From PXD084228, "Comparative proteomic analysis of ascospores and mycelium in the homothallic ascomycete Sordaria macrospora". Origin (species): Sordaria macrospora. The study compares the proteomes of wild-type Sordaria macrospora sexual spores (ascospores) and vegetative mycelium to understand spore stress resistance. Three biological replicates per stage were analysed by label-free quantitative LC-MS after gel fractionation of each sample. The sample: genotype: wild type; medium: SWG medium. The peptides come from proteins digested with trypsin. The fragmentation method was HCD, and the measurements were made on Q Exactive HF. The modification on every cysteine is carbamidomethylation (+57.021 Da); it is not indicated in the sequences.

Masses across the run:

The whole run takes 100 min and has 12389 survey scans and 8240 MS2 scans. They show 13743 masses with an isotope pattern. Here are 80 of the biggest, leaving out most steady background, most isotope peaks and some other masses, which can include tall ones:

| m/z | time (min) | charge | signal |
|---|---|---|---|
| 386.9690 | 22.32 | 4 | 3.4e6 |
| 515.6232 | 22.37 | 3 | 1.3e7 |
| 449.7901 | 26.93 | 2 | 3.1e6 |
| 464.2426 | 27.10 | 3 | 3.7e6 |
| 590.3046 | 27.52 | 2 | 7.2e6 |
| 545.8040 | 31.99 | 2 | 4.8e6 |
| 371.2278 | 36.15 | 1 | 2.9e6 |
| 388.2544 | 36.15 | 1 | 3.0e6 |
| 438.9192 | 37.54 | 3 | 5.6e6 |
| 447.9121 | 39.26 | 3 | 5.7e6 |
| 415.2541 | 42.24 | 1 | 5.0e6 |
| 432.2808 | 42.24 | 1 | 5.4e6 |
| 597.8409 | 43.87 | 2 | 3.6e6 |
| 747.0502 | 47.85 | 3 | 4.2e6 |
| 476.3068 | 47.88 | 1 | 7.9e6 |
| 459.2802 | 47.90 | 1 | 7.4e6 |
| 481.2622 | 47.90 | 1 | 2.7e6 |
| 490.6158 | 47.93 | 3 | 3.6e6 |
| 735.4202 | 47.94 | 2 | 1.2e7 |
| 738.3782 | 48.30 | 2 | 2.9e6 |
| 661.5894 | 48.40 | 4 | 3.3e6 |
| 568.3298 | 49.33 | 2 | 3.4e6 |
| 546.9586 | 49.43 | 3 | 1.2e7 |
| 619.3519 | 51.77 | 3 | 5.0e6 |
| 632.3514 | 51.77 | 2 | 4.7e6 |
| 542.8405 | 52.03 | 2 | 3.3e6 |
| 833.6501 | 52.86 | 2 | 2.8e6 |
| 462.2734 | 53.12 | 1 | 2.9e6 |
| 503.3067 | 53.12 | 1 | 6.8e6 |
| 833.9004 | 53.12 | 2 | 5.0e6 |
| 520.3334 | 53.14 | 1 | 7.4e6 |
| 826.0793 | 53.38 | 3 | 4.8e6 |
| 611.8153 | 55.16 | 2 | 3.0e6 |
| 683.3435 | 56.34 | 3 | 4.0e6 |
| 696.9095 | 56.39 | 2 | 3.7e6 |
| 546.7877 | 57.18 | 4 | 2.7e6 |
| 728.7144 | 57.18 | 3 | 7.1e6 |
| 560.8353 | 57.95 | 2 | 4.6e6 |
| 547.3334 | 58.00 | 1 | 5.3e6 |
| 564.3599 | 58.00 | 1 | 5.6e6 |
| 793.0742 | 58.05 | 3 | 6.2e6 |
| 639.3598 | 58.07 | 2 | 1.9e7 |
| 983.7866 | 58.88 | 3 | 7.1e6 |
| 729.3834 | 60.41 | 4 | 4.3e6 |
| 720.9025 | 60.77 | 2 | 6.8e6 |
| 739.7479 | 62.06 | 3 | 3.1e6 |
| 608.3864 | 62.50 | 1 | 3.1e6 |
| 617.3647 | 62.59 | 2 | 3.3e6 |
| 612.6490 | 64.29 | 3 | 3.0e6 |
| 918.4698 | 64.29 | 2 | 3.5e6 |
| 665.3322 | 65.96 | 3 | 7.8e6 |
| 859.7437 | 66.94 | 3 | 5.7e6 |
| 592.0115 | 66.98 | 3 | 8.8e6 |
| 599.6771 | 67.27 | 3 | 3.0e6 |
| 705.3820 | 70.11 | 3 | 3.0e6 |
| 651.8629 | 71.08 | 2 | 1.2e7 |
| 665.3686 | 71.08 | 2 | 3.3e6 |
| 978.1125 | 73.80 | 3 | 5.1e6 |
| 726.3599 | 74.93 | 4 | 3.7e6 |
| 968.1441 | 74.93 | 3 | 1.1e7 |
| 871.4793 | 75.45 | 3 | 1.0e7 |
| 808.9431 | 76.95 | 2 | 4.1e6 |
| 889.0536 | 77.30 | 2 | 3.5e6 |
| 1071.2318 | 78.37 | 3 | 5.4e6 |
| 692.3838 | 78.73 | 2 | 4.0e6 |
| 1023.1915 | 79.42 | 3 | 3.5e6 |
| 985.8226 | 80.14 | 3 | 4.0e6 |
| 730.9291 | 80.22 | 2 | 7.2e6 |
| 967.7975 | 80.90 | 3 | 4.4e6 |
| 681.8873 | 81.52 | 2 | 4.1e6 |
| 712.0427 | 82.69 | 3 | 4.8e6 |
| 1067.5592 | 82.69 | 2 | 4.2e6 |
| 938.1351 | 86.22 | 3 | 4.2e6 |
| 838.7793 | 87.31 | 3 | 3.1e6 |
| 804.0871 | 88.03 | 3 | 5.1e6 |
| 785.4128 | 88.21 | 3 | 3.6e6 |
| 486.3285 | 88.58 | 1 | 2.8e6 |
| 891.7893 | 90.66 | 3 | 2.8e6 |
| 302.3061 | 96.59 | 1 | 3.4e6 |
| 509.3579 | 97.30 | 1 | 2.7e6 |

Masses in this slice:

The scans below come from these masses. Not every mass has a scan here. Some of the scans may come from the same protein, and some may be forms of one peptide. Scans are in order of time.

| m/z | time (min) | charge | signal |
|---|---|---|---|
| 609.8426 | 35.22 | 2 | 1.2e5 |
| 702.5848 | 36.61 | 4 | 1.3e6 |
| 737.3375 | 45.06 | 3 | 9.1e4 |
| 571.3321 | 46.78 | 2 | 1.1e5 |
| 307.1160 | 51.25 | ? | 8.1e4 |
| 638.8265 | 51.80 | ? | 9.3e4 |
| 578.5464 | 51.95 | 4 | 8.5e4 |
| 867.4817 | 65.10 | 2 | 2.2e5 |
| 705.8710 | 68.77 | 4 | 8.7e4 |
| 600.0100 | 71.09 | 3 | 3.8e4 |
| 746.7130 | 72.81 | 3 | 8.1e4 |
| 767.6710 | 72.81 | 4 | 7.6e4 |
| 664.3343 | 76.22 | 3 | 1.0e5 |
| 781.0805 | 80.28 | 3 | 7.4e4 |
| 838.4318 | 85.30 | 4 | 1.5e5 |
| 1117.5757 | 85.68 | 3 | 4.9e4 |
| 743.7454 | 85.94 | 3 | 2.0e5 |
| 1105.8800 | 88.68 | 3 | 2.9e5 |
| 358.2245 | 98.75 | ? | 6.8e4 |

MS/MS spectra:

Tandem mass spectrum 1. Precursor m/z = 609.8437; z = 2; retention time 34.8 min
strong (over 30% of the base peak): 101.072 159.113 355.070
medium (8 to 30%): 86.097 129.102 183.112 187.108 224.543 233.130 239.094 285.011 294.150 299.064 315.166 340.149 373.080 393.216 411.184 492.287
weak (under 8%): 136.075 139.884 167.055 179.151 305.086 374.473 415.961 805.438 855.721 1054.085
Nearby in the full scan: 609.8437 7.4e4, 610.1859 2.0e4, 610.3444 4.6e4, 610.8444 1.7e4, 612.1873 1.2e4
Peak labels: 294.150 [y2 +M[+15.9949]K]; 393.216 [y3 +V]; 492.287 [y4 +V]; 805.438 [y7 +EAL]; 187.108 [b2 +SV]; 315.166 [b3 +Q]; 129.102 [y1-H2O]; 159.113 [a2]; 86.097 [Imm-L/I]; 101.072 [Imm-Q]
Match: SVQVEALVVM[+15.9949]K (confidence 0.99)
Source protein: Eukaryotic translation initiation factor 3 subunit H (SMACR_03033, A0A8S8ZNR9)

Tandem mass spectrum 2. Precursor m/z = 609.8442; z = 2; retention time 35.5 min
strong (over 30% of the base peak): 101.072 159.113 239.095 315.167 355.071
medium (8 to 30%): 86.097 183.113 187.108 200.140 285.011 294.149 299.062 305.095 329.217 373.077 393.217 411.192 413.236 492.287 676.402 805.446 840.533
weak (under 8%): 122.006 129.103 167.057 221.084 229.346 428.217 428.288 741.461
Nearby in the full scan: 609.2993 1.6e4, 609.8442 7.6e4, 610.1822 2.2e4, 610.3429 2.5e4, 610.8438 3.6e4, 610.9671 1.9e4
The same precursor as scan 1. Recurring here: that scan's b2, b3, y2, y3, y4 and y7.
Peak labels: 294.149 [y2 +M[+15.9949]K]; 393.217 [y3 +V]; 492.287 [y4 +V]; 676.402 [y6 +AL]; 805.446 [y7 +E]; 187.108 [b2 +SV]; 315.167 [b3 +Q]; 129.103 [y1-H2O]; 329.217 [y3-CH4SO]; 428.288 [y4-CH4SO]; 159.113 [a2]; 428.217 [int(QVEA)]; 86.097 [Imm-L/I]; 101.072 [Imm-Q]
Match: SVQVEALVVM[+15.9949]K (confidence 0.99)
Source protein: Eukaryotic translation initiation factor 3 subunit H (SMACR_03033, A0A8S8ZNR9)

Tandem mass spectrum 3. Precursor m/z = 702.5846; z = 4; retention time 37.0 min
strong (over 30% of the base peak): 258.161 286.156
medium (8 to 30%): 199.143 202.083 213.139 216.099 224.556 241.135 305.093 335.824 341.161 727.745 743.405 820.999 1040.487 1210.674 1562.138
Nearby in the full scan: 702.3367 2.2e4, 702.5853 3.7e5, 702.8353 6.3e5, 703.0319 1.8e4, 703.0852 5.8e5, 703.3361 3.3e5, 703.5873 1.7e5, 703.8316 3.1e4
Peak labels: no assignments
Match: no reliable match

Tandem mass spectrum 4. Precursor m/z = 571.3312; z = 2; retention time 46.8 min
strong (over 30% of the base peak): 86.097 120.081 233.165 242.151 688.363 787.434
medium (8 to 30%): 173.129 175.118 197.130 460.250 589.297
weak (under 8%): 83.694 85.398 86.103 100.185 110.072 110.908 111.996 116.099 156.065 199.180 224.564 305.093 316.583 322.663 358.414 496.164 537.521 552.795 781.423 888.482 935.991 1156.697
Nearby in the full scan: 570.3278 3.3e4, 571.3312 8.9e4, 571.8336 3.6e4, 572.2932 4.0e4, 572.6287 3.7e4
Peak labels: 175.118 [y1 +R]; 460.250 [y4 +GLD]; 589.297 [y5 +E]; 688.363 [y6 +V]; 787.434 [y7 +V]; 242.151 [b3 +GAL]; 86.097 [Imm-L/I]
Match: GALIVVEGLDR (confidence 0.99)
Source protein: dTMP kinase (SMACR_09145, A0A8S8ZU03)

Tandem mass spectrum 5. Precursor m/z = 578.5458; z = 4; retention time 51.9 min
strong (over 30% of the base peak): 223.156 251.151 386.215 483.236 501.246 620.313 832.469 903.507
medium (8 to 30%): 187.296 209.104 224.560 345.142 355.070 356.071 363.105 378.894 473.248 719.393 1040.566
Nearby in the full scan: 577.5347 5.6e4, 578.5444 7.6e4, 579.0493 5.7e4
Peak labels: no assignments
Match: unidentified

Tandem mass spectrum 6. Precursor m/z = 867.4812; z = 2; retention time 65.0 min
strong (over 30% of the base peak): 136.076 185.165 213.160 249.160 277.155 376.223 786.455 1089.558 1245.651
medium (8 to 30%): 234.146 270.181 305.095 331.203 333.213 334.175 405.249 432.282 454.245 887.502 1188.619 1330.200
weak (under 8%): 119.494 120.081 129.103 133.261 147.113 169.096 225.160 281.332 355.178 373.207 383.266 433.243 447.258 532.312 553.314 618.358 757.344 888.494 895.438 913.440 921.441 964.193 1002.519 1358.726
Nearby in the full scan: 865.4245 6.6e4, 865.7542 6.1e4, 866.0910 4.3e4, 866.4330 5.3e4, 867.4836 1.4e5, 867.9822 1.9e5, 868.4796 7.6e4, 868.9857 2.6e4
Peak labels: 147.113 [y1 +K]; 234.146 [y2 +S]; 333.213 [y3 +V]; 432.282 [y4 +V]; 618.358 [y5 +W]; 786.455 [y7 +PA]; 887.502 [y8 +T]; 1002.519 [y9 +D]; 1089.558 [y10 +S]; 1188.619 [y11 +V]; 1245.651 [y12 +G]; 1358.726 [y13 +L]; 213.160 [b2 +VL]; 376.223 [b3 +Y]; 129.103 [y1-H2O]; 185.165 [a2]; 169.096 [int(PA)]; 249.160 [int(LY-CO)]; 270.181 [int(LGV)]; 277.155 [int(LY)]; 334.175 [int(YLG)]; 355.178 [int(PAW)]; 433.243 [int(YLGV)]; 447.258 [int(LYLG)]; 454.245 [int(PAWV)]; 553.314 [int(PAWVV)]; 136.076 [Imm-Y]
Match: VLYLGVSDTPAWVVSK (confidence 0.99)
Source protein: NADP-dependent oxidoreductase domain-containing protein (SMACR_04796, A0A8S9A0S5)

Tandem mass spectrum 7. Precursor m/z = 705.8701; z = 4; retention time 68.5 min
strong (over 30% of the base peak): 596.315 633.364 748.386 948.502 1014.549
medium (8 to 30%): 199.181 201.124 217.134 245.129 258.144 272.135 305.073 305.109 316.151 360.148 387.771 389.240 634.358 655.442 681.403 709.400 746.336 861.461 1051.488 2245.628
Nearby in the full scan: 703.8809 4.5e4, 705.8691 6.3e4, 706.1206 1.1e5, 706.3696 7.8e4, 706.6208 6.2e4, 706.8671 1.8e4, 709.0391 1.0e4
Peak labels: 389.240 [y3 +LEK]; 633.364 [y5 +PF]; 748.386 [y6 +D]; 861.461 [y7 +I]; 948.502 [y8 +S]; 272.135 [b2 +RD]; 596.315 [b5 +PVQ]; 709.400 [b6 +I]; 1014.549 [b9 +PAH]; 258.144 [y2-H2O]; 681.403 [a6]; 201.124 [int(SL)]; 217.134 [int(PF-CO)]; 245.129 [int(PF)]; 316.151 [int(SLD)]
Match: RDPVQIPAHPGFESLDLSIDPFLEK (confidence 0.90)
Source protein: Eukaryotic translation initiation factor 3 subunit H (SMACR_03033, A0A8S8ZNR9)

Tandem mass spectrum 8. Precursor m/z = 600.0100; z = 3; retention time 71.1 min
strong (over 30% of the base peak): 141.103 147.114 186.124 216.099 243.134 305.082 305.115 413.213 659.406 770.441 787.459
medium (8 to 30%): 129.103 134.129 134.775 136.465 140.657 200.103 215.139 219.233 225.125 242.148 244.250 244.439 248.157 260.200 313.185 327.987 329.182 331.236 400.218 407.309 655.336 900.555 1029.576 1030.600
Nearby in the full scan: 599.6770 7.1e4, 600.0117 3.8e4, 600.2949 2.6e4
Peak labels: no assignments
Match: none found

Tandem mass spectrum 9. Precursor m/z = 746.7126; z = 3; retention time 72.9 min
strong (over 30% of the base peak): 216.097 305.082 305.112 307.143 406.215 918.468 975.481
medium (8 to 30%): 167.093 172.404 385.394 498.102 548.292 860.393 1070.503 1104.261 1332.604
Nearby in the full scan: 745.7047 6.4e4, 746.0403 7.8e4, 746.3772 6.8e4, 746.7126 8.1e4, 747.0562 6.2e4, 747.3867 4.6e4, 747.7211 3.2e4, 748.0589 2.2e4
Peak labels: 307.143 [y2 +CK]; 406.215 [y3 +V]; 548.292 [y5 +AA]; 918.468 [y9]; 975.481 [y10 +G]; 216.097 [b2 +NT]
Match: NTTAVFALSSGTLGGALEAAVCK (confidence 0.90)
Source protein: Survival protein SurE-like phosphatase/nucleotidase domain-containing protein (SMACR_03377, A0A8S8ZWI1)

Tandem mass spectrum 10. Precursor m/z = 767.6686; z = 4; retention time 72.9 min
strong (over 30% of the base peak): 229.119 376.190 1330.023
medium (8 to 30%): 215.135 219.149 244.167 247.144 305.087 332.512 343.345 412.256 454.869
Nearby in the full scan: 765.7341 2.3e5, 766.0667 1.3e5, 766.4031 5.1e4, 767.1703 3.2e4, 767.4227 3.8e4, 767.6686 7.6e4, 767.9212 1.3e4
Peak labels: 244.167 [y2 +PK]; 412.256 [y4 +PA]; 229.119 [b2 +DI]; 376.190 [b3 +F]
Match: DIFVELPVN[+0.9840]VHNSHLLTSFLHQIPAPK picked at isotope +1 (confidence 0.20); else DIFVELPVNVHN[+0.9840]SHLLTSFLHQIPAPK picked at isotope +1 (confidence 0.20); else DIFVELPVNVHNSHLLTSFLHQIPAPK picked at isotope +2 (confidence 0.15)
Source protein: Eukaryotic translation initiation factor 3 subunit H (SMACR_03033, A0A8S8ZNR9), if the peptide is right

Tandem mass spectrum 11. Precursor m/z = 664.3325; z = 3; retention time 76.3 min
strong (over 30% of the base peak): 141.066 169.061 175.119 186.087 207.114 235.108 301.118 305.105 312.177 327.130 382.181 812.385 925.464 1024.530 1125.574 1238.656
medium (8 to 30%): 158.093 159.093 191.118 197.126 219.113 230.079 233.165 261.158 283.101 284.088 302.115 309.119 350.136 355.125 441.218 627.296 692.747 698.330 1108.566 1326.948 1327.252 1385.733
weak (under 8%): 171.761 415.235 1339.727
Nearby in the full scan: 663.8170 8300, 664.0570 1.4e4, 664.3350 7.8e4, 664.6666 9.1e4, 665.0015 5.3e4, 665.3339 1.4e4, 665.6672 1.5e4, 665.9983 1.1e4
Peak labels: 175.119 [y1 +R]; 312.177 [y2 +H]; 441.218 [y3 +E]; 627.296 [y4 +W]; 698.330 [y5 +A]; 812.385 [y6 +N]; 925.464 [y7 +L]; 1024.530 [y8 +V]; 1125.574 [y9 +T]; 1238.656 [y10 +L]; 1385.733 [y11 +F]; 186.087 [b2 +AN]; 301.118 [b3 +D]; 1108.566 [y9-NH3]; 169.061 [b2-NH3]; 283.101 [b3-H2O]; 284.088 [b3-NH3]; 355.125 [b4-NH3]; 158.093 [a2]; 191.118 [int(AF-CO)]; 207.114 [int(AY-CO)]; 219.113 [int(AF)]; 230.079 [int(ND)]; 233.165 [int(FL-CO)]; 235.108 [int(AY)]; 261.158 [int(FL)]; 350.136 [int(DAY)]; 159.093 [Imm-W]
Match: ANDAYAFLTVLNAWEHR (confidence 0.99)
Source protein: Protein BCP1 (SMACR_04793, A0A8S9A6D5)

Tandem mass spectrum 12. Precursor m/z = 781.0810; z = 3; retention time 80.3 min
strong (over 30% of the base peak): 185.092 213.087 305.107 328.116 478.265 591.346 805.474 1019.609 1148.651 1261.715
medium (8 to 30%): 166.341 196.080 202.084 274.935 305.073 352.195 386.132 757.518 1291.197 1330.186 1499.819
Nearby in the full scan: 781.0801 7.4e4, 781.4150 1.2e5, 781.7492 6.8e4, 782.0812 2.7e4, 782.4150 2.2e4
Peak labels: 478.265 [y4]; 591.346 [y5 +L]; 805.474 [y7 +TL]; 1019.609 [y9 +TL]; 1148.651 [y10 +E]; 1261.715 [y11 +L]; 1499.819 [y13 +TH]; 213.087 [b2 +DP]; 328.116 [b3 +D]; 185.092 [a2]; 202.084 [int(SN)]; 352.195 [int(LTH)]
Match: DPDSSNILTHLETLTLLTTTR (confidence 0.90)
Source protein: Protein HGH1 homolog (SMACR_00897, A0A8S8ZRK9)

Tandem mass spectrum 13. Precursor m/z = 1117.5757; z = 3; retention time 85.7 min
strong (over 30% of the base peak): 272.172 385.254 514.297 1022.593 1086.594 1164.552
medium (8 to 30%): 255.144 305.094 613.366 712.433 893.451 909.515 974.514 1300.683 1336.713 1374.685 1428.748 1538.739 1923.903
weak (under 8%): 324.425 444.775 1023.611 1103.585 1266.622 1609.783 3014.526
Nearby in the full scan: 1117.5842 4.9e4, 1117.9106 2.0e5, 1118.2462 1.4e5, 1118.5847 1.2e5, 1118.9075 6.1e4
Peak labels: 272.172 [y2 +PR]; 385.254 [y3 +I]; 514.297 [y4 +E]; 613.366 [y5 +V]; 712.433 [y6 +V]; 1086.594 [y9 +LNM[+15.9949]]; 255.144 [y2-NH3]; 909.515 [y8-CH4SO]; 1022.593 [y9-CH4SO]
Match: DGVPVSPFHDIPLYANAEQTILNM[+15.9949]VVEIPR (confidence 0.90)
Source protein: Inorganic pyrophosphatase (SMACR_00229, A0A8S9A903)

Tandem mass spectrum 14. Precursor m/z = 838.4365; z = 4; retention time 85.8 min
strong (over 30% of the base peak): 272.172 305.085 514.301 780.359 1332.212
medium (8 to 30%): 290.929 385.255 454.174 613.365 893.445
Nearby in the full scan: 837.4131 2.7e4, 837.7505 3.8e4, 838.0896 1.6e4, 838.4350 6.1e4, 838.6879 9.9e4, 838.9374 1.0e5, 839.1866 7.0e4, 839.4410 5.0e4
Same neutral mass as scan 13, at another charge and at about the same time. The peaks in common include that scan's y2, y3, y4 and y5.
Peak labels: 272.172 [y2 +PR]; 385.255 [y3 +I]; 514.301 [y4 +E]; 613.365 [y5 +V]
Match: DGVPVSPFHDIPLYANAEQTILNM[+15.9949]VVEIPR (confidence 0.60)
Source protein: Inorganic pyrophosphatase (SMACR_00229, A0A8S9A903), if the peptide is right

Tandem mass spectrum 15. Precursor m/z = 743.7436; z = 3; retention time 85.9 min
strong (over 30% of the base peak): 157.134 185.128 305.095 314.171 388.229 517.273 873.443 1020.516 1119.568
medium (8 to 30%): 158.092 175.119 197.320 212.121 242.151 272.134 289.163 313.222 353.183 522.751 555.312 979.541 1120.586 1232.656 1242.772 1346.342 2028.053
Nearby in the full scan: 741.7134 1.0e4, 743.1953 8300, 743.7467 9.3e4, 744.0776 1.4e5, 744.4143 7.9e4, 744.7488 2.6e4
Peak labels: 175.119 [y1 +R]; 289.163 [y2 +N]; 388.229 [y3 +V]; 517.273 [y4 +E]; 873.443 [y7 +ENL]; 1020.516 [y8 +F]; 1119.568 [y9 +V]; 1232.656 [y10 +I]; 185.128 [b2 +AL]; 314.171 [b3 +E]; 555.312 [b6 +LGA]; 158.092 [y1-NH3]; 272.134 [y2-NH3]; 2028.053 [y18-NH3]; 979.541 [b10-H2O]; 157.134 [a2]; 242.151 [int(LGA)]
Match: ALELGAVETLIVFENLEVNR (confidence 0.99)
Source protein: eRF1/Pelota-like N-terminal domain-containing protein (SMACR_08845, A0A8S8ZVL2)

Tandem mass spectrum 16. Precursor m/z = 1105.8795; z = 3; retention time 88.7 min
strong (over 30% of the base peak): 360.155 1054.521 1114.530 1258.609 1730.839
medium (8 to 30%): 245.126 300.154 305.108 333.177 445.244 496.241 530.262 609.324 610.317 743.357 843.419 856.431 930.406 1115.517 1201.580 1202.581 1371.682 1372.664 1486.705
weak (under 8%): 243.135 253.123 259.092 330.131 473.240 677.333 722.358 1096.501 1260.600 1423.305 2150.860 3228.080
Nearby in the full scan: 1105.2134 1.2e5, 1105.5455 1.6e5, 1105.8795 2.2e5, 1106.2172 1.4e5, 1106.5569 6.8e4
Peak labels: 333.177 [y3 +GEK]; 496.241 [y4 +Y]; 609.324 [y5 +L]; 843.419 [y7 +SF]; 1054.521 [y9 +PN]; 1201.580 [y10 +F]; 1258.609 [y11 +G]; 1371.682 [y12 +I]; 1486.705 [y13 +D]; 1730.839 [y15 +PF]; 743.357 [b7]; 856.431 [b8 +I]; 1114.530 [b10 +EE]; 610.317 [b6-H2O]; 1096.501 [b10-H2O]; 243.135 [int(IE)]; 245.126 [int(PF)]; 259.092 [int(EE)]; 300.154 [int(IEG)]; 360.155 [int(PFD)]; 473.240 [int(PFDI)]; 530.262 [int(PFDIG)]; 677.333 [int(PFDIGF)]; 1202.581 [y10 iso1]
Match: LALSDQDIEEIEGAVPFDIGFPNSFLYGEK picked at isotope +2 (confidence 0.90)
Source protein: NADP-dependent oxidoreductase domain-containing protein (SMACR_04796, A0A8S9A0S5)

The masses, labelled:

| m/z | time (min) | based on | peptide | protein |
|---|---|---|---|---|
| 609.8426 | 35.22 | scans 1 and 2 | SVQVEALVVM[+15.9949]K | Eukaryotic translation initiation factor 3 subunit H (A0A8S8ZNR9) |
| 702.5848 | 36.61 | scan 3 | not assigned | - |
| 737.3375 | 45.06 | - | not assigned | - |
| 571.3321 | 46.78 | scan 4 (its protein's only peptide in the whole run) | GALIVVEGLDR | dTMP kinase (A0A8S8ZU03) (rests on one peptide) |
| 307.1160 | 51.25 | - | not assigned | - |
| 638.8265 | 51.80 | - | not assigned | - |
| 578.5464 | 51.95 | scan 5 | not assigned | - |
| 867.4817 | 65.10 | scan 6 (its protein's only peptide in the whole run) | VLYLGVSDTPAWVVSK | NADP-dependent oxidoreductase domain-containing protein (A0A8S9A0S5) (rests on one peptide) |
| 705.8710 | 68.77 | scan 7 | RDPVQIPAHPGFESLDLSIDPFLEK | Eukaryotic translation initiation factor 3 subunit H (A0A8S8ZNR9) |
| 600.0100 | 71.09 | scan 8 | not assigned | - |
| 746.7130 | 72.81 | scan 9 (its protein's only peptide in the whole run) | NTTAVFALSSGTLGGALEAAVCK | Survival protein SurE-like phosphatase/nucleotidase domain-containing protein (A0A8S8ZWI1) (rests on one peptide) |
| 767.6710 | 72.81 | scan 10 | DIFVELPVN[+0.9840]VHNSHLLTSFLHQIPAPK picked at isotope +1 (only a guess) | Eukaryotic translation initiation factor 3 subunit H (A0A8S8ZNR9), if the peptide is right |
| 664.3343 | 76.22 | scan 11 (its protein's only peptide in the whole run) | ANDAYAFLTVLNAWEHR | Protein BCP1 (A0A8S9A6D5) (rests on one peptide) |
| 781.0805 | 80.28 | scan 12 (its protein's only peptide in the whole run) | DPDSSNILTHLETLTLLTTTR | Protein HGH1 homolog (A0A8S8ZRK9) (rests on one peptide) |
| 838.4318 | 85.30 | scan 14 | DGVPVSPFHDIPLYANAEQTILNM[+15.9949]VVEIPR (uncertain) | Inorganic pyrophosphatase (A0A8S9A903), if the peptide is right |
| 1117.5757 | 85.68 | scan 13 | DGVPVSPFHDIPLYANAEQTILNM[+15.9949]VVEIPR | Inorganic pyrophosphatase (A0A8S9A903) |
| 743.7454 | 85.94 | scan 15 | ALELGAVETLIVFENLEVNR | eRF1/Pelota-like N-terminal domain-containing protein (A0A8S8ZVL2) |
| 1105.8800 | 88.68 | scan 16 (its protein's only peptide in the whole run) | LALSDQDIEEIEGAVPFDIGFPNSFLYGEK picked at isotope +2 | NADP-dependent oxidoreductase domain-containing protein (A0A8S9A0S5) (rests on one peptide) |
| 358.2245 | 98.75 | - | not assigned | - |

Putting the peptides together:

- Scans 1, 2 and 7: 2 peptides of Eukaryotic translation initiation factor 3 subunit H (SMACR_03033, A0A8S8ZNR9). These scans cover residues 12-22 and 224-248 of its 358 residues. Scan 10 may belong here too.
- Scans 6 and 16: 2 peptides of NADP-dependent oxidoreductase domain-containing protein (SMACR_04796, A0A8S9A0S5). These scans cover residues 141-156 and 262-291 of its 325 residues.